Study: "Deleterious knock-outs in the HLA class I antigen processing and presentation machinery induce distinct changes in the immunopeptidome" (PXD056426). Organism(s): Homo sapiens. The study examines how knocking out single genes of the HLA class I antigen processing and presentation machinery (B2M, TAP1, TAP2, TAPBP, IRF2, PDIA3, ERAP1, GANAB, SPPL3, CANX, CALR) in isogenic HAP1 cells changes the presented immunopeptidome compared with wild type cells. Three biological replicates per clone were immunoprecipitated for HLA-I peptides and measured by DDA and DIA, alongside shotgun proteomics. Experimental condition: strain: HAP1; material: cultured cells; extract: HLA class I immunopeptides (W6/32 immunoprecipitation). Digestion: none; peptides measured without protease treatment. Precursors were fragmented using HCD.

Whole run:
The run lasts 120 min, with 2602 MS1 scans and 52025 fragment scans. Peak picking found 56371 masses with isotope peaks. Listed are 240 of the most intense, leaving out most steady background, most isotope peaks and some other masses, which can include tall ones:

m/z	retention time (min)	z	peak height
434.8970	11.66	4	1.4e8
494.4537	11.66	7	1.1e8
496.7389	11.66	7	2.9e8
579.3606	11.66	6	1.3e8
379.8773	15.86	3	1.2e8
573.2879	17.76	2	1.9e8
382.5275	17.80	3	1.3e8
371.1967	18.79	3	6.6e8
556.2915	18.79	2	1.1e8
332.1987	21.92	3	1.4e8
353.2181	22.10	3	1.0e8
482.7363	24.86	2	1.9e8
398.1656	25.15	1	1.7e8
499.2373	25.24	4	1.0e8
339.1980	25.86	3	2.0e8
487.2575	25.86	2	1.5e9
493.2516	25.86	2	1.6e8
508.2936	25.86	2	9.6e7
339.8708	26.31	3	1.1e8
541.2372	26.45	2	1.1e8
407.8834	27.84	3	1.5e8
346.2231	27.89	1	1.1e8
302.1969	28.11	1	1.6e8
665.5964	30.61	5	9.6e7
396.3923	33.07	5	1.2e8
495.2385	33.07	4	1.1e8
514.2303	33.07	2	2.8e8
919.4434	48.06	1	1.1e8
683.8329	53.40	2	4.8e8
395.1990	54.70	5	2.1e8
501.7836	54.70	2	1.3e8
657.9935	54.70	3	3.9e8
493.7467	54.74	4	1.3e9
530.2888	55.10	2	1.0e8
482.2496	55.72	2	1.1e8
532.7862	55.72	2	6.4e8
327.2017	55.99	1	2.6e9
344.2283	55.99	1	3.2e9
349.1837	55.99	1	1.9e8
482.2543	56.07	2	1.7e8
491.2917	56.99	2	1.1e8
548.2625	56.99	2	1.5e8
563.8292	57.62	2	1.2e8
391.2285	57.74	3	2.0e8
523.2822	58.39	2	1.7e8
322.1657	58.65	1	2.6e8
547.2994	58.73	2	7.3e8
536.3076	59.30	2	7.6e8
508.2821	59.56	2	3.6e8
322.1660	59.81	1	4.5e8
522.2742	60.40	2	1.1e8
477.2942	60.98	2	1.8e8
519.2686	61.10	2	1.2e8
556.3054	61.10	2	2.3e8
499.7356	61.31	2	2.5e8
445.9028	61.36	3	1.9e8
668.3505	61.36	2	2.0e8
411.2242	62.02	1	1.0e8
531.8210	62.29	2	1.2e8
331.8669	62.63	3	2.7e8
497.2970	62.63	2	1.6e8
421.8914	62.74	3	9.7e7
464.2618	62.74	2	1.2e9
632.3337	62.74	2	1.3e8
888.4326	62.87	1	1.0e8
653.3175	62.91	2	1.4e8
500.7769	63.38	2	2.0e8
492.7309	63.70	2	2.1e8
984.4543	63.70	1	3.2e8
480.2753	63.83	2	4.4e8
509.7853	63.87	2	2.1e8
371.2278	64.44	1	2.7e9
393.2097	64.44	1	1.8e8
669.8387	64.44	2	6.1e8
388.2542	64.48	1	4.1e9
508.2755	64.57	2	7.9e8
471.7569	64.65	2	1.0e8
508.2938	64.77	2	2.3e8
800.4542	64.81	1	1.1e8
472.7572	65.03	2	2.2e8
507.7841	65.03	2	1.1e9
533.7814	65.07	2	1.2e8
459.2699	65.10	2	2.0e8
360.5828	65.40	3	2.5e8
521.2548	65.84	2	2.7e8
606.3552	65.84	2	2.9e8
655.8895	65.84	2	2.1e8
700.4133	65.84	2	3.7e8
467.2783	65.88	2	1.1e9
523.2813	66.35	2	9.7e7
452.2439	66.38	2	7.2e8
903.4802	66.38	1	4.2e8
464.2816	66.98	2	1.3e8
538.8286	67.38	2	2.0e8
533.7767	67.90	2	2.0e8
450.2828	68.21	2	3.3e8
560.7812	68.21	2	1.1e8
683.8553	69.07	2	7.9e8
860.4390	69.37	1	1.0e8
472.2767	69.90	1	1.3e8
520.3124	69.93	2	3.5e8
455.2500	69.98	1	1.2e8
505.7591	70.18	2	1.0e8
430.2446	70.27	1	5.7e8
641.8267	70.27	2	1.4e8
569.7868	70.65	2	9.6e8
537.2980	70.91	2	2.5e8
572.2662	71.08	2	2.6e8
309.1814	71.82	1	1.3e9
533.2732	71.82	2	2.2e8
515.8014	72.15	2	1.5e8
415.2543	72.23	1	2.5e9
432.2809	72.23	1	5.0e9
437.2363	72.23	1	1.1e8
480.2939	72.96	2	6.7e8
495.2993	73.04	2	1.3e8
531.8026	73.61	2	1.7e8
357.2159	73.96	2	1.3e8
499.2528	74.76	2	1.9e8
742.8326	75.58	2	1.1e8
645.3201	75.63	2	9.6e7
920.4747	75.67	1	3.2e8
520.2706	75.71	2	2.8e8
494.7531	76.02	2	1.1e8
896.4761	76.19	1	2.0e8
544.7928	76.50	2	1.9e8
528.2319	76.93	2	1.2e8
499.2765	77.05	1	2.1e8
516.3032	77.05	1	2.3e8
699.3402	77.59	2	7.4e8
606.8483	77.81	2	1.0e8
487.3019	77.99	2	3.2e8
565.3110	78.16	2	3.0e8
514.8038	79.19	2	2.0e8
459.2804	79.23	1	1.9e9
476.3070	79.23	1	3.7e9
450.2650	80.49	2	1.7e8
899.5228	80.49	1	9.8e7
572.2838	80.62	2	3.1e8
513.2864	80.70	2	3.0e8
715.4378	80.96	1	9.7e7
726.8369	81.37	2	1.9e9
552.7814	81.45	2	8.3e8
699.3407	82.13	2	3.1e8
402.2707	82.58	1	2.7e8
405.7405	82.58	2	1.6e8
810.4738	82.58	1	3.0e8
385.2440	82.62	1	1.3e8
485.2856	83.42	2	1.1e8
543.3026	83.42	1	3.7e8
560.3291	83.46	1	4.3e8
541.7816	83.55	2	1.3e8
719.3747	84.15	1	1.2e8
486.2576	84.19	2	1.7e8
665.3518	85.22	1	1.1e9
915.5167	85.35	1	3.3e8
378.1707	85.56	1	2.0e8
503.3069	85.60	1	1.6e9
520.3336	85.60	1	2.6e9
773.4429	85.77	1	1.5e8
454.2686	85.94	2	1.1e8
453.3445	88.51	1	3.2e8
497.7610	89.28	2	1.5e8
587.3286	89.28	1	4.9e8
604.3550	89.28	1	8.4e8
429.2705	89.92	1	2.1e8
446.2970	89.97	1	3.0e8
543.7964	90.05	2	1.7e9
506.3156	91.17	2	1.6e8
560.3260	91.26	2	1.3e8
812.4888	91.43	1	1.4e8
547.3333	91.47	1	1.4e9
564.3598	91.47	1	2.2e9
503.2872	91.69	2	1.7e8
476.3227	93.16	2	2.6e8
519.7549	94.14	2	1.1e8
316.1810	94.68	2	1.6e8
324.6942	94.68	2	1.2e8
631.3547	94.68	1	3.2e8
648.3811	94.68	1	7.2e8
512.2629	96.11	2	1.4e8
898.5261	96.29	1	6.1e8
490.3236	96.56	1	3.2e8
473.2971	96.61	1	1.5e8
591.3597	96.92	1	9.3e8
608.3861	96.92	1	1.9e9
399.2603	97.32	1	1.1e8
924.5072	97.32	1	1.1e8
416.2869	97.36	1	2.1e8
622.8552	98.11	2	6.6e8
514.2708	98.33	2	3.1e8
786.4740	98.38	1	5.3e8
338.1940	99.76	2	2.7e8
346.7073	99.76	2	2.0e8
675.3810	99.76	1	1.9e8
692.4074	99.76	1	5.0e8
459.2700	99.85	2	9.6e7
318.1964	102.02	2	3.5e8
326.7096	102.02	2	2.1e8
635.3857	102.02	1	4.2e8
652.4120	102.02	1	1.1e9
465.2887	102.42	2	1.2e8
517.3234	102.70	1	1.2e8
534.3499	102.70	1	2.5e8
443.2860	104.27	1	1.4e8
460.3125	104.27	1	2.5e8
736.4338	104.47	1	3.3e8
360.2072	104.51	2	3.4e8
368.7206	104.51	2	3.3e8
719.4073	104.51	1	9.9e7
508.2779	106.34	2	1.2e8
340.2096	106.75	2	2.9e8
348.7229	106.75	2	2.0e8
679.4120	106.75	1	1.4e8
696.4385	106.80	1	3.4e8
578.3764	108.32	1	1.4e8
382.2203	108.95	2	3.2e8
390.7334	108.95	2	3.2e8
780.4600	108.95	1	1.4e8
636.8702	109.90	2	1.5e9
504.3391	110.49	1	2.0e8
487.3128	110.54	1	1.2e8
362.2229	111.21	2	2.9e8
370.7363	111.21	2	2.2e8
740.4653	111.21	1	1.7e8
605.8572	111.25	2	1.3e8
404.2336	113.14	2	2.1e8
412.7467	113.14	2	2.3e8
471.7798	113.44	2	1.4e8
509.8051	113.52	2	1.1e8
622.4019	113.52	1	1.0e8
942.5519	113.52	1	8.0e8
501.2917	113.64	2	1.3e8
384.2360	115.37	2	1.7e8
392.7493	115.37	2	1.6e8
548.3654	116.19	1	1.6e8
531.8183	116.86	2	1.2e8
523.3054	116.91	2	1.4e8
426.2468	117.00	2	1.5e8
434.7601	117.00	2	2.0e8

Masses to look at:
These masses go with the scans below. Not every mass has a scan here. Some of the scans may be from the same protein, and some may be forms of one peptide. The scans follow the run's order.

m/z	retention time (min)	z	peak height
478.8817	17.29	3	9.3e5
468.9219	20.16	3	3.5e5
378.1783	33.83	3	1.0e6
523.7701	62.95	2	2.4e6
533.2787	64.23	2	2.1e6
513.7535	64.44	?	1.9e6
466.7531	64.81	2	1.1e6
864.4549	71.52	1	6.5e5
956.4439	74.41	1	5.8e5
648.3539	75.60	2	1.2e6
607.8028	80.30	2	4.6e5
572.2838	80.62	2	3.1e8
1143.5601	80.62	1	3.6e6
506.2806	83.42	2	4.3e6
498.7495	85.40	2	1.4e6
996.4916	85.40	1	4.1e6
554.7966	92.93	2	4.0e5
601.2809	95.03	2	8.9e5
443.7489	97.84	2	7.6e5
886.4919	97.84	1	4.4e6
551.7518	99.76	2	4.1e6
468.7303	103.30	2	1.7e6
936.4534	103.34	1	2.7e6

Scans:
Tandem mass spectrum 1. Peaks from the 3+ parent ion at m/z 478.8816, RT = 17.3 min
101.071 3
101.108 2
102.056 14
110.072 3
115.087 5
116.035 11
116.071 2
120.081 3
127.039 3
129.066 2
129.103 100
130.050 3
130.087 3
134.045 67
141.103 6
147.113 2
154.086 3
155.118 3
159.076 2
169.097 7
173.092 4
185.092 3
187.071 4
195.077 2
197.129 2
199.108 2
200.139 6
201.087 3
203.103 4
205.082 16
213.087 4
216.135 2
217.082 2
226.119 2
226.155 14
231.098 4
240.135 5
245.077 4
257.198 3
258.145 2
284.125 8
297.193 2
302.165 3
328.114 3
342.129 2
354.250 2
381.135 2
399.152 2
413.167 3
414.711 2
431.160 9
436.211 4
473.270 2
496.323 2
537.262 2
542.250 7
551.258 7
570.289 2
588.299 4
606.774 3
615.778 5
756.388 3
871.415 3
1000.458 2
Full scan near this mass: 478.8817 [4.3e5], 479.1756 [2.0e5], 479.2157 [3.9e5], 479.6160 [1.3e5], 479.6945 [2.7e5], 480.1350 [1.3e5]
Peak labels: -
Proposed peptide: none found

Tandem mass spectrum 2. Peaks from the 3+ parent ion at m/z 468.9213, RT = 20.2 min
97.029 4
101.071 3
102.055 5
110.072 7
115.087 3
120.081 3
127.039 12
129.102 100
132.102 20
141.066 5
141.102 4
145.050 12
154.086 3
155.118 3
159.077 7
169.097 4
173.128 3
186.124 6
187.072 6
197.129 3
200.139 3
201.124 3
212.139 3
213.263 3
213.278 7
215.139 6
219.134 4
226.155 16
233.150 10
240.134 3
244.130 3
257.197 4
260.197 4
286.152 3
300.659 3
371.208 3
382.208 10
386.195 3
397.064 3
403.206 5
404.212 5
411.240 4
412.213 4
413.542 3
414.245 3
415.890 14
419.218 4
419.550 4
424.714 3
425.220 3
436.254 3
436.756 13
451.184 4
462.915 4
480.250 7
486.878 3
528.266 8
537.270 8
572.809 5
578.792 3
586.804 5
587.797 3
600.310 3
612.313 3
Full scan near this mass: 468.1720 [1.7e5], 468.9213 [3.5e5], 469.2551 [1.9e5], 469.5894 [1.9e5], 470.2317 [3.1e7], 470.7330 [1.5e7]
Peak labels: -
Proposed peptide: unknown

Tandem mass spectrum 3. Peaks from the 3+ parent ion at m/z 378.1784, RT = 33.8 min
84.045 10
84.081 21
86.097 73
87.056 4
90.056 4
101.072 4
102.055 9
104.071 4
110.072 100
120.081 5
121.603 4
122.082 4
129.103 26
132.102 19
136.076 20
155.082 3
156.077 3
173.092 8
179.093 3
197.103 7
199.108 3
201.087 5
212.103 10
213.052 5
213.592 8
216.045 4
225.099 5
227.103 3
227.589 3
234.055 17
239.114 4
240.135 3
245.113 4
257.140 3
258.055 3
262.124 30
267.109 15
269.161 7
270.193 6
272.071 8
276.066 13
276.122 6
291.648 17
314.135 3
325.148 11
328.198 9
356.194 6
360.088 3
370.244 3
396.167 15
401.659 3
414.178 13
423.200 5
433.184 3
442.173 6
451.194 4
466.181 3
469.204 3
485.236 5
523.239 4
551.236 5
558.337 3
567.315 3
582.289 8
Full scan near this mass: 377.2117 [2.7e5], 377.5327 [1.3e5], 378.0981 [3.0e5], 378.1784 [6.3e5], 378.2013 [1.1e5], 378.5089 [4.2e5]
Peak labels: imm(E-H2O) 84.045 | imm(L/I) 86.097 | imm(E) 102.055 | imm(H) 110.072 | imm(F) 120.081 | y1+ 132.102 | int(SH-CO) 197.103 | int(PE-CO) 199.108 | int(SH) 225.099 | int(PE) 227.103 | a2+ 239.114 | b2+ 267.109 | y2+ 269.161 | b4++ 276.122 | y5++ 291.648 | int(PES) 314.135 | y3+ 356.194 | b3-H2O+ 396.167 | b3+ 414.178 | int(HPES) 451.194 | y4+ 485.236 | a4+ 523.239 | b4+ 551.236 | y5+ 582.289
Proposed peptide: HEFHPESHL
Estimated probability: 0.99
Lower-ranked matches: nothing close
Source protein: Ubiquitin carboxyl-terminal hydrolase 53 (USP53, Q70EK8)

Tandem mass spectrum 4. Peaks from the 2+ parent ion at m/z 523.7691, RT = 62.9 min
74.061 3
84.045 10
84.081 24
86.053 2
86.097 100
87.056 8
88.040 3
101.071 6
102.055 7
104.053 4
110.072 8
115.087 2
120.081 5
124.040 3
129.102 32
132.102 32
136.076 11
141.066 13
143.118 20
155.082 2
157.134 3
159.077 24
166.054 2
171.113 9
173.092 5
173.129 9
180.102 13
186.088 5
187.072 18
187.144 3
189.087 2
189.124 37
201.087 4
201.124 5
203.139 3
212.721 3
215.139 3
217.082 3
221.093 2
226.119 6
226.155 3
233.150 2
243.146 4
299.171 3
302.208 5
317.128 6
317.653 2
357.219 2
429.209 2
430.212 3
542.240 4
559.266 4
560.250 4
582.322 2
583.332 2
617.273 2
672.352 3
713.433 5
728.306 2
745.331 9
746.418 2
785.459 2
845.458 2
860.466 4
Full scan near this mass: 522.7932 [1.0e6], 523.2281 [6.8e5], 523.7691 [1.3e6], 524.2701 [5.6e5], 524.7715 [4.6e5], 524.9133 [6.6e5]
Peak labels: imm(E-H2O) 84.045 | imm(K-NH3) 84.081 | imm(L/I) 86.097 | imm(N) 87.056 | imm(Q) 101.071 | imm(E) 102.055 | imm(M) 104.053 | y1+ 132.102 | a2+ 159.077 | y2-H2O+ 171.113 | int(GQ) 186.088 | b2+ 187.072 | y2+ 189.124 | int(NK) 243.146 | int(GQL) 299.171 | y3+ 302.208 | int(MGQ) 317.128 | b4+ 429.209 | int(MGQL) 430.212 | b5-H2O+ 542.240 | b5+ 560.250 | b6+ 617.273 | b7-NH3+ 728.306 | b7+ 745.331 | y7+ 746.418 | y8+ 860.466
Proposed peptide: GENKMGQLGL
Estimated probability: 0.99
Lower-ranked matches: nothing close
Source protein: Protein RCC2 (RCC2, Q9P258)

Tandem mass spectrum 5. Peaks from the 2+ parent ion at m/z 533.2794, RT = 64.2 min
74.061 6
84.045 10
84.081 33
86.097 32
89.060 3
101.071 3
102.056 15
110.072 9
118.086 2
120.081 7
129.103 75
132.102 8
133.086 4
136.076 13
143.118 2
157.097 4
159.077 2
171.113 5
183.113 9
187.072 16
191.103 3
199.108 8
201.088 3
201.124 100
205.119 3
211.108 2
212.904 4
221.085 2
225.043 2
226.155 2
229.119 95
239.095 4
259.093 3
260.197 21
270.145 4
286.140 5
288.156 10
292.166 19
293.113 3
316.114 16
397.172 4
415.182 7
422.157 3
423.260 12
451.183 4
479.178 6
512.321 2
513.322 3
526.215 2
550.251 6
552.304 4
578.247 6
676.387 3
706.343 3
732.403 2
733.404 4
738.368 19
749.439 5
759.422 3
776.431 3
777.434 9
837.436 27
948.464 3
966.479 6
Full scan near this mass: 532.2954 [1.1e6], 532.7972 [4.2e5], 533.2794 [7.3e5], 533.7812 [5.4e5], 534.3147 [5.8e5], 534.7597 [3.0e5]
Peak labels: imm(E-H2O) 84.045 | imm(K-NH3) 84.081 | imm(L/I) 86.097 | imm(E) 102.056 | int(VG-CO) 129.103 | y1+ 132.102 | imm(Y) 136.076 | int(VG) 157.097 | int(GE-CO) 159.077 | int(GE) 187.072 | a2+ 201.124 | b2-H2O+ 211.108 | b2+ 229.119 | int(EE) 259.093 | y2+ 260.197 | int(EVG) 286.140 | int(YK) 292.166 | int(EY) 293.113 | int(GEE) 316.114 | int(EVGE) 415.182 | int(EEY) 422.157 | y3+ 423.260 | int(GEEY) 479.178 | int(EEYK) 550.251 | y4+ 552.304 | y6+ 738.368 | y7+ 837.436 | y8-H2O+ 948.464 | y8+ 966.479
Proposed peptide: VEVGEEYKL
Estimated probability: 0.99
Lower-ranked matches: nothing close
Source protein: Cyclin-A2 (CCNA2, P20248) (or a close relative)

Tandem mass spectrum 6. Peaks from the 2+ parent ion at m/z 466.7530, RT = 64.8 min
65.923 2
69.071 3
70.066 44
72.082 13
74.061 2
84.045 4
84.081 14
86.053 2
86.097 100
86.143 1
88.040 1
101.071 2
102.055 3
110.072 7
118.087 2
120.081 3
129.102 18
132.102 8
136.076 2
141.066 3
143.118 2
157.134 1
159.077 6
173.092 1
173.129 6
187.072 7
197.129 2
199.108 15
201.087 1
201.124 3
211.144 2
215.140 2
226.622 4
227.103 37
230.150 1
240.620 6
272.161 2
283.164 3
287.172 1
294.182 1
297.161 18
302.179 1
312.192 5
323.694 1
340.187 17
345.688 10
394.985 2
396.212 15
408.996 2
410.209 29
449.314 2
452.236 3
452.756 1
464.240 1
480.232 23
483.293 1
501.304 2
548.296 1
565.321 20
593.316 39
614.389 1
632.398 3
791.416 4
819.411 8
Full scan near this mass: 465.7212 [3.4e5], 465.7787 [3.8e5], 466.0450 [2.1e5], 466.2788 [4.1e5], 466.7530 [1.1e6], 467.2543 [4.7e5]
Peak labels: imm(P) 70.066 | imm(E-H2O) 84.045 | imm(L/I) 86.097 | imm(E) 102.055 | y1+ 132.102 | a2+ 199.108 | y2-H2O+ 201.124 | b2+ 227.103 | a3+ 312.192 | b3+ 340.187 | y5+ 480.232 | y6+ 593.316
Proposed peptide: PELLSSSSL
Estimated probability: 0.50
Lower-ranked matches: IPELLSSSS, probability 0.30
The fragments do not clearly separate these candidates.
Source protein: E3 ubiquitin-protein ligase MYCBP2 (MYCBP2, O75592), if the peptide is right

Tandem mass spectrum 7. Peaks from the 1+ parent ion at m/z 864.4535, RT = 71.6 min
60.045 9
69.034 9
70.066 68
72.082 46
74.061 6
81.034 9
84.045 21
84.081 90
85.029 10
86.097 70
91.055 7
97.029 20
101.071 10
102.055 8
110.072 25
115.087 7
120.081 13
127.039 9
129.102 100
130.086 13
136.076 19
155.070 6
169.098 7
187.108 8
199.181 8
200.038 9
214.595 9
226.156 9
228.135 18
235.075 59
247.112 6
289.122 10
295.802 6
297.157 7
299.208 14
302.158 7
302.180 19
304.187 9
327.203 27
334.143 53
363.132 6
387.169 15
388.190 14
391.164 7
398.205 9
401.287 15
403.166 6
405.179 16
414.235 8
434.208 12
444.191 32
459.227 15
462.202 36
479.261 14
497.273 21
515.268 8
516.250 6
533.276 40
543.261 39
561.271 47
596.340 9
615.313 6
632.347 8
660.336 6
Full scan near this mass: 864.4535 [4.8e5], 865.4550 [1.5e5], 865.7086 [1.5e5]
Peak labels: a1+ 60.045 | imm(V) 72.082 | y2-H2O+ 187.108 | int(VAG) 228.135 | b2+ 235.075 | y3+ 304.187 | int(VAGV) 327.203 | b3+ 334.143 | b4-H2O+ 387.169 | b5-CH4SO+ 398.205 | b4+ 405.179 | a5+ 434.208 | b5-H2O+ 444.191 | b5+ 462.202 | b6-CH4SO+ 497.273 | a6+ 533.276 | b6-H2O+ 543.261 | b6+ 561.271 | b7-CH4SO+ 596.340 | a7+ 632.347 | b7+ 660.336
Proposed peptide: SM[Oxidation]VAGVVSV
Estimated probability: 0.99
Lower-ranked matches: nothing close
Source protein: Solute carrier family 25 member 48 (SLC25A48, Q6ZT89)

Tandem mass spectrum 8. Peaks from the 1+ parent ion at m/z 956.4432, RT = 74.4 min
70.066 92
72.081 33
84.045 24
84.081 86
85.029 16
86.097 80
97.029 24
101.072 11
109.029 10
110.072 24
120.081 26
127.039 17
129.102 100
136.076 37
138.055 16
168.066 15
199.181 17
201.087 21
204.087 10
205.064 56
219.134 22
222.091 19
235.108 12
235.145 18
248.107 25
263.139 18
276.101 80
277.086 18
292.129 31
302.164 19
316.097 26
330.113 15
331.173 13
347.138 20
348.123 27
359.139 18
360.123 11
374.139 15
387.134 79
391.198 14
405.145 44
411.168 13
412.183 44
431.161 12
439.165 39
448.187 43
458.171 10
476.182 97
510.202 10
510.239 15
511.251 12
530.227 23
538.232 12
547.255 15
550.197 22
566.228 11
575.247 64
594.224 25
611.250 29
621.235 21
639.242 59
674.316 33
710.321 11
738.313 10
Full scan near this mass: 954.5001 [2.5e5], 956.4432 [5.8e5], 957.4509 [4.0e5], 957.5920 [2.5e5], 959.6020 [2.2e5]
Peak labels: imm(V) 72.081 | imm(E-H2O) 84.045 | imm(L/I) 86.097 | imm(Y) 136.076 | b2+ 201.087 | y2+ 219.134 | int(M[Oxidation]GA) 276.101 | int(GAY) 292.129 | b3+ 348.123 | b4-H2O+ 387.134 | int(GAYV) 391.198 | b4+ 405.145 | b5-CH4SO+ 412.183 | int(M[Oxidation]GAY) 439.165 | a5+ 448.187 | b5-H2O+ 458.171 | b5+ 476.182 | b6-CH4SO+ 575.247 | a6+ 611.250 | b6-H2O+ 621.235 | b6+ 639.242 | b7-CH4SO+ 674.316 | a7+ 710.321 | b7+ 738.313
Proposed peptide: AEM[Oxidation]GAYVSL
Estimated probability: 0.99
Lower-ranked matches: nothing close
Source protein: Eukaryotic translation initiation factor 2 subunit 1 (EIF2S1, P05198)

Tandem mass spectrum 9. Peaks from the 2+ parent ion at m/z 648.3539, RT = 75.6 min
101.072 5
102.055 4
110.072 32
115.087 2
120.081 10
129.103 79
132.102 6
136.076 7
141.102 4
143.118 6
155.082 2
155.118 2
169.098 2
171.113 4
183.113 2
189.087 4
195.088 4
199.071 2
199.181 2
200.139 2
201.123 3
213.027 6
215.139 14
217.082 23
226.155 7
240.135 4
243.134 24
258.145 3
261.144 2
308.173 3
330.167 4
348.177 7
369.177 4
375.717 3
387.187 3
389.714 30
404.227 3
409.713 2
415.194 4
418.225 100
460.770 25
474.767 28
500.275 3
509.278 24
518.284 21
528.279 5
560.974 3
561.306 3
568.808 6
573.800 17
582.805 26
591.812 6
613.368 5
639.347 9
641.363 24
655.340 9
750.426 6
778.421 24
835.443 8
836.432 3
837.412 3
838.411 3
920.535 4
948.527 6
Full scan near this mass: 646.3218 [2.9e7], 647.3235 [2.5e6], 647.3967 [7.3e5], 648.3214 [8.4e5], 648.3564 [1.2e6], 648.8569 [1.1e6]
Peak labels: imm(E) 102.055 | imm(H) 110.072 | y1+ 132.102 | int(GI-CO) 143.118 | int(GI) 171.113 | int(IS-H2O) 183.113 | int(SE-CO) 189.087 | int(HG) 195.088 | int(SE-H2O) 199.071 | int(IS) 201.123 | int(SE) 217.082 | int(GIS-H2O) 240.135 | y2-H2O+ 243.134 | int(GIS) 258.145 | y2+ 261.144 | int(LHG) 308.173 | y3-H2O+ 330.167 | y3+ 348.177 | int(GISE) 387.187 | b6++ 389.714 | b7-NH3++ 409.713 | b3+ 415.194 | b7++ 418.225 | b8++ 474.767 | y5-H2O+ 500.275 | b9-H2O++ 509.278 | y5+ 518.284 | b4+ 528.279 | b10-H2O++ 573.800 | b10++ 582.805 | a5+ 613.368 | p-H2O++ 639.347 | b5+ 641.363 | y6+ 655.340 | a6+ 750.426 | b6+ 778.421 | b7+ 835.443 | a8+ 920.535 | b8+ 948.527
Proposed peptide: REELLHGISEL
Estimated probability: 0.99
Lower-ranked matches: nothing close
Source protein: TRPM8 channel-associated factor 1 (TCAF1, Q9Y4C2)

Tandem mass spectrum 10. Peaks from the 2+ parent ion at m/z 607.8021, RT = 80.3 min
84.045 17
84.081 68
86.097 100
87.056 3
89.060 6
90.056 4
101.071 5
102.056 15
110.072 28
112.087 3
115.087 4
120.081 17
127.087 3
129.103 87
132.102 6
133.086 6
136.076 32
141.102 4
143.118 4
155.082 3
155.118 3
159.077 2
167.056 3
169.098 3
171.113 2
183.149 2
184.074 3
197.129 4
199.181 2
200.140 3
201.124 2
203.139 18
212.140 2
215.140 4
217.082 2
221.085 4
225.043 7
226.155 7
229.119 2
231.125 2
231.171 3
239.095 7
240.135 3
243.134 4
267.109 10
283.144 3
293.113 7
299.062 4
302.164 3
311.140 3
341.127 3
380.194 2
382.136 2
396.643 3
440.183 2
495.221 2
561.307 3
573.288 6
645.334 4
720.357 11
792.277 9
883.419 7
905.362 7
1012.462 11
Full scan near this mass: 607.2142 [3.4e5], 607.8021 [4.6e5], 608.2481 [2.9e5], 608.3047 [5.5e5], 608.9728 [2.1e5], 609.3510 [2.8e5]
Peak labels: imm(E-H2O) 84.045 | imm(K-NH3) 84.081 | imm(L/I) 86.097 | y1+ 90.056 | imm(E) 102.056 | imm(F) 120.081 | imm(Y) 136.076 | y2+ 203.139 | b2-H2O+ 240.135 | int(FYE) 440.183 | b5+ 573.288 | b6+ 720.357 | b7+ 883.419 | b8+ 1012.462
Proposed peptide: KESEVFYELA
Estimated probability: 0.99
Lower-ranked matches: nothing close
Source protein: Hypoxia-inducible factor 1-alpha (HIF1A, Q16665)

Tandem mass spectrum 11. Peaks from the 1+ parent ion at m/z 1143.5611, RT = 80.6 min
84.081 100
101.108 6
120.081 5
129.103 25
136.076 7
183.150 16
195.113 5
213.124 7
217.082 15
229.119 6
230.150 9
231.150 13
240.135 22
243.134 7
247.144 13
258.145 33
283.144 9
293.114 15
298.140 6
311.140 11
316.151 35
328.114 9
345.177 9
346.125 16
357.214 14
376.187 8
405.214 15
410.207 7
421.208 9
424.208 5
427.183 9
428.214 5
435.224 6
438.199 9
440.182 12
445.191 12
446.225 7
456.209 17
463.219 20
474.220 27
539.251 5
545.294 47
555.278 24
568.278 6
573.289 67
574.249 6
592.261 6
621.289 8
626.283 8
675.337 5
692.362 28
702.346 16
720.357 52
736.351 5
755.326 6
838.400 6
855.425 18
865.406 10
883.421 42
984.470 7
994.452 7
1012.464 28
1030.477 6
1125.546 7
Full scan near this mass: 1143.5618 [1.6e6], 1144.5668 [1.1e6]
Against scan 10, the neutral mass is about 71.04 Da lighter. The peaks in common include scan 10's b5+, b6+, b7+ and b8+.
Peak labels: imm(K-NH3) 84.081 | a1+ 101.108 | imm(F) 120.081 | imm(Y) 136.076 | a2+ 230.150 | y2-H2O+ 243.134 | b2+ 258.145 | int(SEV-H2O) 298.140 | int(SEV) 316.151 | int(ESE-H2O) 328.114 | b3+ 345.177 | int(ESE) 346.125 | int(EVF) 376.187 | int(VFY) 410.207 | y3+ 424.208 | int(FYE) 440.182 | int(ESEV) 445.191 | a4+ 446.225 | b4-H2O+ 456.209 | int(SEVF) 463.219 | b4+ 474.220 | int(EVFY) 539.251 | a5+ 545.294 | b5-H2O+ 555.278 | b5+ 573.289 | a6+ 692.362 | b6-H2O+ 702.346 | b6+ 720.357 | a7+ 855.425 | b7-H2O+ 865.406 | b7+ 883.421 | a8+ 984.470 | b8-H2O+ 994.452 | b8+ 1012.464 | p-H2O+ 1125.546
Proposed peptide: KESEVFYEL
Estimated probability: 0.99
Lower-ranked matches: nothing close
Source protein: Hypoxia-inducible factor 1-alpha (HIF1A, Q16665)

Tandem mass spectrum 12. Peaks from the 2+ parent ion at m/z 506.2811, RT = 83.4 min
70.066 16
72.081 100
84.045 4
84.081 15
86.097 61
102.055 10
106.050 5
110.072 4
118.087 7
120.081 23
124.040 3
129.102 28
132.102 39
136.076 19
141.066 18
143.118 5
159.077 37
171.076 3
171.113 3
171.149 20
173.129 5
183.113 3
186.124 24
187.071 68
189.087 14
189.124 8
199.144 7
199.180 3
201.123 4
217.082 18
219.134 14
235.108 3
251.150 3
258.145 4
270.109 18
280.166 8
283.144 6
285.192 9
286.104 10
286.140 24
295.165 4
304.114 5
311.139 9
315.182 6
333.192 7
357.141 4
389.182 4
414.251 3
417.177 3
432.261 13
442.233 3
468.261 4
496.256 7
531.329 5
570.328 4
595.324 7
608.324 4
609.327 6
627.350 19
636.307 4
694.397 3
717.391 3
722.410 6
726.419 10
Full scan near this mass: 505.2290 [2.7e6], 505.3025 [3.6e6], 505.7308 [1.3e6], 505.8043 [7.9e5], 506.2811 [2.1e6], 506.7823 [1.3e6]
Peak labels: imm(V) 72.081 | imm(E-H2O) 84.045 | imm(K-NH3) 84.081 | imm(L/I) 86.097 | imm(E) 102.055 | imm(F) 120.081 | y1+ 132.102 | imm(Y) 136.076 | a2+ 159.077 | int(VV-CO) 171.149 | int(GK) 186.124 | b2+ 187.071 | int(VV) 199.144 | a3+ 258.145 | int(FY-CO) 283.144 | int(VGK) 285.192 | b3+ 286.140 | y2+ 295.165 | int(FY) 311.139 | int(GKF) 333.192 | int(VGKF) 432.261 | b5+ 442.233 | int(GKFY) 496.256 | b6+ 570.328 | y5+ 627.350 | b7+ 717.391 | y6+ 726.419
Proposed peptide: GEVVGKFYL
Estimated probability: 0.99
Lower-ranked matches: nothing close
Source protein: Thimet oligopeptidase (THOP1, P52888)

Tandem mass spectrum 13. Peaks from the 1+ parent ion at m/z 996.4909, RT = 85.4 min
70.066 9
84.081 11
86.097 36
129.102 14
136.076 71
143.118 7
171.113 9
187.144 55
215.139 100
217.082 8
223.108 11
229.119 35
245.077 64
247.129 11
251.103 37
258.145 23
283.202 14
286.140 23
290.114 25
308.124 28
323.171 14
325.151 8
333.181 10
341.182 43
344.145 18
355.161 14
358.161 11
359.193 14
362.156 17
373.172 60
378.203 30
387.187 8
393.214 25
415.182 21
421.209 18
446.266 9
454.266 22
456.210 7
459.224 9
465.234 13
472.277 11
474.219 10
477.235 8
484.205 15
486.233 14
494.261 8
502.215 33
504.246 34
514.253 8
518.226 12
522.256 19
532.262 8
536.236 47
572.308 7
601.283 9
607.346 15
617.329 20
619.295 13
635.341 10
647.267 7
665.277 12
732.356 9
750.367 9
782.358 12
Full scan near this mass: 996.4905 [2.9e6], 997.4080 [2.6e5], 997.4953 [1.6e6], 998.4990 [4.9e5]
Peak labels: imm(L/I) 86.097 | imm(Y) 136.076 | a2+ 187.144 | b2+ 215.139 | y2-H2O+ 229.119 | y2+ 247.129 | int(SGL) 258.145 | int(GLD) 286.140 | int(YSG-H2O) 290.114 | int(YSG) 308.124 | y3-H2O+ 344.145 | int(LDE) 358.161 | y3+ 362.156 | int(SGLD) 373.172 | b3+ 378.203 | int(GLDE) 415.182 | int(LYSG) 421.209 | b4+ 465.234 | a5+ 494.261 | b5-H2O+ 504.246 | y5-H2O+ 514.253 | b5+ 522.256 | y5+ 532.262 | y6-H2O+ 601.283 | a6+ 607.346 | b6-H2O+ 617.329 | y6+ 619.295 | b6+ 635.341 | b7-H2O+ 732.356 | b7+ 750.367 | y7+ 782.358
Proposed peptide: TLYSGLDEV
Estimated probability: 0.99
Lower-ranked matches: nothing close
Source protein: Cyclic AMP-dependent transcription factor ATF-6 beta (ATF6B, Q99941)

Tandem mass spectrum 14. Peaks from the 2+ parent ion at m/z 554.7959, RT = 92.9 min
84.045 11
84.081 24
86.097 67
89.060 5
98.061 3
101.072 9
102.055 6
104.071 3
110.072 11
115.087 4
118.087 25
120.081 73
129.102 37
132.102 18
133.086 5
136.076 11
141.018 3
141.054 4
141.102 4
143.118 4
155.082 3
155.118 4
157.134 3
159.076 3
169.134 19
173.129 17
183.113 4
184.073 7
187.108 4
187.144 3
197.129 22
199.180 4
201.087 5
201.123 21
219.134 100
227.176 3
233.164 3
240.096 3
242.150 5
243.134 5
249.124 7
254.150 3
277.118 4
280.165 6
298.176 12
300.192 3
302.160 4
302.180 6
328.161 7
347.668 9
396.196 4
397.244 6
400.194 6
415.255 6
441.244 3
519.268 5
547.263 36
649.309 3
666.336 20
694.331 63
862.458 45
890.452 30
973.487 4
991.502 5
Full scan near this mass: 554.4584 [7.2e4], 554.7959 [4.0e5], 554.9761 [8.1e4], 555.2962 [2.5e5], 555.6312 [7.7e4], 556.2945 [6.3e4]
Peak labels: imm(E-H2O) 84.045 | imm(E) 102.055 | y1+ 118.087 | imm(F) 120.081 | int(PV-CO) 169.134 | int(PV) 197.129 | y2-H2O+ 201.123 | y2+ 219.134 | int(PVT-H2O) 280.165 | int(PVT) 298.176 | y3-H2O+ 300.192 | b5++ 347.668 | b6++ 396.196 | y4-H2O+ 397.244 | b3+ 400.194 | y4+ 415.255 | a4+ 519.268 | b4+ 547.263 | a5+ 666.336 | b5+ 694.331 | a7+ 862.458 | b7+ 890.452 | b8-H2O+ 973.487 | b8+ 991.502
Proposed peptide: RENFFPVTV
Estimated probability: 0.99
Lower-ranked matches: nothing close
Source protein: Calcineurin-binding protein cabin-1 (CABIN1, Q9Y6J0)

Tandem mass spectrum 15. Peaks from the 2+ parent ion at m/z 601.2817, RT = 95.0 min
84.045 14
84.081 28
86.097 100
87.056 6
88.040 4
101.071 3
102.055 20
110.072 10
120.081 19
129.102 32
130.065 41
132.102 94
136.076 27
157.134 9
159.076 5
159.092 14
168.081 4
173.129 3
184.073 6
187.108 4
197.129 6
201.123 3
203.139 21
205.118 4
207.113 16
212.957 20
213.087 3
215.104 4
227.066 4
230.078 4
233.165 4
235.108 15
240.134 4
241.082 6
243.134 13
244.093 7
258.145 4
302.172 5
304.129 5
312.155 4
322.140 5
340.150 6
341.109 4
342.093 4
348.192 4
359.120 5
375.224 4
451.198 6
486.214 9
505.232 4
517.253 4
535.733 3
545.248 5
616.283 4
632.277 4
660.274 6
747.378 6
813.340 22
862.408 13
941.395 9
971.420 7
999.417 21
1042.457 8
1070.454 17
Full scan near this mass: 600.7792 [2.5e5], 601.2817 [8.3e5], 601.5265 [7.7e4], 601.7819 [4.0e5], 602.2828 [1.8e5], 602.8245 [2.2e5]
Peak labels: a1+ 84.045 | imm(L/I) 86.097 | imm(D) 88.040 | imm(Q) 101.071 | imm(E) 102.055 | y1+ 132.102 | imm(W) 159.092 | int(VD-CO) 187.108 | y2+ 203.139 | a2+ 213.087 | int(VD) 215.104 | b2+ 241.082 | a3+ 312.155 | b3-H2O+ 322.140 | b3+ 340.150 | b9++ 535.733 | int(SRDW) 545.248 | y6+ 747.378 | b7+ 813.340 | y7+ 862.408 | a8+ 971.420 | b8+ 999.417 | a9+ 1042.457 | b9+ 1070.454
Proposed peptide: [Gln->pyro-Glu]-QEVDSRDWAL
Estimated probability: 0.99
Lower-ranked matches: nothing close
Source protein: Histone-lysine N-methyltransferase SETD7 (SETD7, Q8WTS6)

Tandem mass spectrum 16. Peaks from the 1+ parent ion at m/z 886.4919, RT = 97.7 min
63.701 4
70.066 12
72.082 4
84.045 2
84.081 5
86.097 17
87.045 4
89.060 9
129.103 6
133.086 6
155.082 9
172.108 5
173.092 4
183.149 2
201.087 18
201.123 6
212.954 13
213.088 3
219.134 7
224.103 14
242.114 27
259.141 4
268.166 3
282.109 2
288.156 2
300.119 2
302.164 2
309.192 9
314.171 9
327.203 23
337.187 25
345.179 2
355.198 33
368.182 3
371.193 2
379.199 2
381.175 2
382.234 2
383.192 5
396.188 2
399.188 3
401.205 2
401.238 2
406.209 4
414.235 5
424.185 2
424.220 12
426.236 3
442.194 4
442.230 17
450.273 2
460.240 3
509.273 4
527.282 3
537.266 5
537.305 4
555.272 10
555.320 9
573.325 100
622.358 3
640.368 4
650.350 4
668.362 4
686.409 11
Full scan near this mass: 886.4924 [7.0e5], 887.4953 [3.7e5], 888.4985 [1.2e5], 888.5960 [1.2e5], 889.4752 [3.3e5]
Peak labels: imm(P) 70.066 | imm(E-H2O) 84.045 | imm(L/I) 86.097 | a2+ 173.092 | b2+ 201.087 | y2-H2O+ 201.123 | y2+ 219.134 | int(PGS-H2O) 224.103 | int(PGS) 242.114 | int(LPG) 268.166 | int(SLS) 288.156 | b3+ 314.171 | int(GSLS) 345.179 | int(LPGS) 355.198 | y4-H2O+ 401.238 | int(PGSLS) 442.230 | a6+ 527.282 | b6-H2O+ 537.266 | b6+ 555.272 | y6+ 573.325 | a7+ 640.368 | b7-H2O+ 650.350 | b7+ 668.362 | y7+ 686.409
Proposed peptide: AELPGSLSL
Estimated probability: 0.99
Lower-ranked matches: nothing close
Source protein: Zinc finger protein PLAGL2 (PLAGL2, Q9UPG8)

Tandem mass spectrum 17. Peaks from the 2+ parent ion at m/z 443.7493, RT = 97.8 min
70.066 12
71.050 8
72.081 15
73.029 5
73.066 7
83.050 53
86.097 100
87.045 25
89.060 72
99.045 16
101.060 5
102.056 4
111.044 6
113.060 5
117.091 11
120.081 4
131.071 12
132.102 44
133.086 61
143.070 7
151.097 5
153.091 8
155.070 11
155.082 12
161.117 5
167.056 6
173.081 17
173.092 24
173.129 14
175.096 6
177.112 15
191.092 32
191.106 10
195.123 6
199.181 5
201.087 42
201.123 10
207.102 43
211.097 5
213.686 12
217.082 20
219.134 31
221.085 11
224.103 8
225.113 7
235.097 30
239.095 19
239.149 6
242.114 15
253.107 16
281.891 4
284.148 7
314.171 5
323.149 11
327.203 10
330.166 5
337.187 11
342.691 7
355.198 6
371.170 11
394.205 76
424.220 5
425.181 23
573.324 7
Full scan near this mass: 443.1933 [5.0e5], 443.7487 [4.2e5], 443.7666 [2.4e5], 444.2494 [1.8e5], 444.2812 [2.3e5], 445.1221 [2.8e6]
Same neutral mass as scan 16, in a different charge state and at about the same time. Recurring here: scan 16's b2+, b3+, y2+ and y6+.
Peak labels: imm(P) 70.066 | imm(L/I) 86.097 | imm(E) 102.056 | y1+ 132.102 | a2+ 173.092 | b2+ 201.087 | y2-H2O+ 201.123 | y2+ 219.134 | int(PGS-H2O) 224.103 | int(PGS) 242.114 | b3+ 314.171 | int(LPGS) 355.198 | y6+ 573.324
Proposed peptide: AELPGSLSL
Estimated probability: 0.85
Lower-ranked matches: nothing close
Source protein: Zinc finger protein PLAGL2 (PLAGL2, Q9UPG8)

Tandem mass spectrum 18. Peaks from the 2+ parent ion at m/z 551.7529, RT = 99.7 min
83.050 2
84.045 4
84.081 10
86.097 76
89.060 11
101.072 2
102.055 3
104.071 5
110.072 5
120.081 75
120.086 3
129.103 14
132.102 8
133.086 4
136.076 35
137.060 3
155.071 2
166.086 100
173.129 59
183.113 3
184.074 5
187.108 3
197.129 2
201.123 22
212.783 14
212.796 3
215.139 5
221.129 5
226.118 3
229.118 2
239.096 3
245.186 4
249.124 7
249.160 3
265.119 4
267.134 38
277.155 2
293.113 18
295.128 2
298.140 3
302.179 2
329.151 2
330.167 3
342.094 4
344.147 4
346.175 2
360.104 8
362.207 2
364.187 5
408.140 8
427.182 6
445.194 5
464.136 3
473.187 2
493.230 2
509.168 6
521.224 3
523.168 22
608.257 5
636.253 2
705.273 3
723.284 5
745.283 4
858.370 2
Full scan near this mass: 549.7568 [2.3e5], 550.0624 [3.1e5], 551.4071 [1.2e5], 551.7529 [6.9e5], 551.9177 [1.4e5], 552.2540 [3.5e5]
Peak labels: imm(E-H2O) 84.045 | imm(L/I) 86.097 | imm(E) 102.055 | imm(F) 120.081 | imm(Y) 136.076 | y1+ 166.086 | a2+ 173.129 | b2-H2O+ 183.113 | int(IT-H2O) 197.129 | b2+ 201.123 | int(IT) 215.139 | int(DI) 229.118 | y2-H2O+ 249.124 | int(LY-CO) 249.160 | int(YE-CO) 265.119 | y2+ 267.134 | int(LY) 277.155 | int(YE) 293.113 | int(DIT) 330.167 | int(EDD-H2O) 342.094 | int(DDI) 344.147 | b3-H2O+ 346.175 | int(EDD) 360.104 | y3-H2O+ 362.207 | b3+ 364.187 | int(YED) 408.140 | int(DDIT) 445.194 | int(EDDI) 473.187 | b4+ 493.230 | int(LYED) 521.224 | int(YEDD) 523.168 | b5+ 608.257 | b6-H2O+ 705.273 | b6+ 723.284
Proposed peptide: SLYEDDITF
Estimated probability: 0.99
Lower-ranked matches: nothing close
Source protein: Zinc transporter ZIP4 (SLC39A4, Q6P5W5)

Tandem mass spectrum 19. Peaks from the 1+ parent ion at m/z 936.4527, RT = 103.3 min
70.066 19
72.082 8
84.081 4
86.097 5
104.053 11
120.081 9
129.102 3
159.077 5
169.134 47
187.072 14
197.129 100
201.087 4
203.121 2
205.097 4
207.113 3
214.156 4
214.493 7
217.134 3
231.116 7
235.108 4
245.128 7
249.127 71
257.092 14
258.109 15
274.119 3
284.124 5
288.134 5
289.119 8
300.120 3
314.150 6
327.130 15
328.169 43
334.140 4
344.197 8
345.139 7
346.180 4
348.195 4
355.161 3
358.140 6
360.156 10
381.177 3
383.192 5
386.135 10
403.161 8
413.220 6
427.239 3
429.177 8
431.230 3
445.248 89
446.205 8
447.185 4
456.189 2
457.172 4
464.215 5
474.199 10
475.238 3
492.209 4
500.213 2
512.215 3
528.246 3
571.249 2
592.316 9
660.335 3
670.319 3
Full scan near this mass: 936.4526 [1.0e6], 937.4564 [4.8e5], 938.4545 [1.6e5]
Peak labels: imm(P) 70.066 | imm(V) 72.082 | imm(M) 104.053 | imm(F) 120.081 | a2+ 159.077 | int(PV-CO) 169.134 | b2+ 187.072 | int(PV) 197.129 | int(EA) 201.087 | int(SF-CO) 207.113 | int(FP-CO) 217.134 | y2-H2O+ 231.116 | int(SF) 235.108 | int(FP) 245.128 | y2+ 249.127 | b3+ 258.109 | b4-H2O+ 327.130 | int(PVM) 328.169 | int(FPV) 344.197 | b4+ 345.139 | y3+ 348.195 | y4-H2O+ 427.239 | int(SFPV) 431.230 | y4+ 445.248 | a5+ 464.215 | b5-H2O+ 474.199 | int(FPVM) 475.238 | b5+ 492.209 | b6-H2O+ 571.249 | y5+ 592.316 | b7-H2O+ 670.319
Proposed peptide: GEASFPVMV
Estimated probability: 0.99
Lower-ranked matches: nothing close
Source protein: TRPM8 channel-associated factor 1 (TCAF1, Q9Y4C2)

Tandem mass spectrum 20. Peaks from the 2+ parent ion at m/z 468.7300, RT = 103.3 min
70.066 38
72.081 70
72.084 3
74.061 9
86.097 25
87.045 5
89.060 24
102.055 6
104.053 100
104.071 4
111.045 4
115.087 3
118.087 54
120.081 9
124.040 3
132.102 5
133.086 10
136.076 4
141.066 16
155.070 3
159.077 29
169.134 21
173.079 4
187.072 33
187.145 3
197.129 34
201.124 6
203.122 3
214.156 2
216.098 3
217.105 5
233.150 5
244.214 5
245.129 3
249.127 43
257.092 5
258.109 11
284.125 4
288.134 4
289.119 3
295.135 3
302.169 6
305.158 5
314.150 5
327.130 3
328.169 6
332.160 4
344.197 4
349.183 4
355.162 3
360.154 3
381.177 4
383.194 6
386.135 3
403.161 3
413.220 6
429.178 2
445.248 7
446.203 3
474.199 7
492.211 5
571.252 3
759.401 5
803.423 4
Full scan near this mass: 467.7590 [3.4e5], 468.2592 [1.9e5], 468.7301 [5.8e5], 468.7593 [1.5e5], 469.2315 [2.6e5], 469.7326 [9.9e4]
The same neutral mass as scan 19, in a different charge state and at about the same time. Recurring here: that scan's b2+, b3+, b5+, y2+ and y4+.
Peak labels: imm(P) 70.066 | imm(V) 72.081 | imm(E) 102.055 | imm(M) 104.053 | y1+ 118.087 | imm(F) 120.081 | a2+ 159.077 | int(PV-CO) 169.134 | b2+ 187.072 | int(PV) 197.129 | int(FP) 245.129 | y2+ 249.127 | b3+ 258.109 | int(SFP-H2O) 314.150 | b4-H2O+ 327.130 | int(PVM) 328.169 | int(SFP) 332.160 | int(FPV) 344.197 | y4+ 445.248 | b5-H2O+ 474.199 | b5+ 492.211 | b6-H2O+ 571.252
Proposed peptide: GEASFPVMV
Estimated probability: 0.99
Lower-ranked matches: nothing close
Source protein: TRPM8 channel-associated factor 1 (TCAF1, Q9Y4C2)

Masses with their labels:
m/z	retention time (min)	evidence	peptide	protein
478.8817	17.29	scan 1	not assigned	-
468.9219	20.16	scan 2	not assigned	-
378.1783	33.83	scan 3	HEFHPESHL	USP53
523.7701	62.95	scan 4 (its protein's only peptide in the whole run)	GENKMGQLGL	RCC2 (rests on one peptide)
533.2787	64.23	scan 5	VEVGEEYKL	CCNA2 (or a close relative)
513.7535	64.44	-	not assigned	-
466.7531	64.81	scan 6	PELLSSSSL (uncertain)	MYCBP2, if the peptide is right
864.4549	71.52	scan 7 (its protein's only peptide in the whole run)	SM[Oxidation]VAGVVSV	SLC25A48 (rests on one peptide)
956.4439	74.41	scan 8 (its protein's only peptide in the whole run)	AEM[Oxidation]GAYVSL	EIF2S1 (rests on one peptide)
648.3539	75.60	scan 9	REELLHGISEL	TCAF1
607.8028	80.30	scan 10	KESEVFYELA	HIF1A
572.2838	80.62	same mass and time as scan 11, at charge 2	KESEVFYEL	HIF1A
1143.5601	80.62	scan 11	KESEVFYEL	HIF1A
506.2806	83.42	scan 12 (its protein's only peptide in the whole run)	GEVVGKFYL	THOP1 (rests on one peptide)
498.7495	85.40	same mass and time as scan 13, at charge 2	TLYSGLDEV	ATF6B
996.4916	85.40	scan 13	TLYSGLDEV	ATF6B
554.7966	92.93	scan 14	RENFFPVTV	CABIN1
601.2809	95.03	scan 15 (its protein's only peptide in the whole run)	[Gln->pyro-Glu]-QEVDSRDWAL	SETD7 (rests on one peptide)
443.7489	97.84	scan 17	AELPGSLSL	PLAGL2
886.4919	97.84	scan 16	AELPGSLSL	PLAGL2
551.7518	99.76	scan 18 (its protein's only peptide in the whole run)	SLYEDDITF	SLC39A4 (rests on one peptide)
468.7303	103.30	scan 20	GEASFPVMV	TCAF1
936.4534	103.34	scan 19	GEASFPVMV	TCAF1

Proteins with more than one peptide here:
- Scans 9, 19 and 20: 2 peptides of TRPM8 channel-associated factor 1 (TCAF1, Q9Y4C2). These scans cover residues 33-41 and 216-226 of its 921 residues.
- Scans 10 and 11: 2 peptides of Hypoxia-inducible factor 1-alpha (HIF1A, Q16665). These scans cover residues 32-41 of its 826 residues.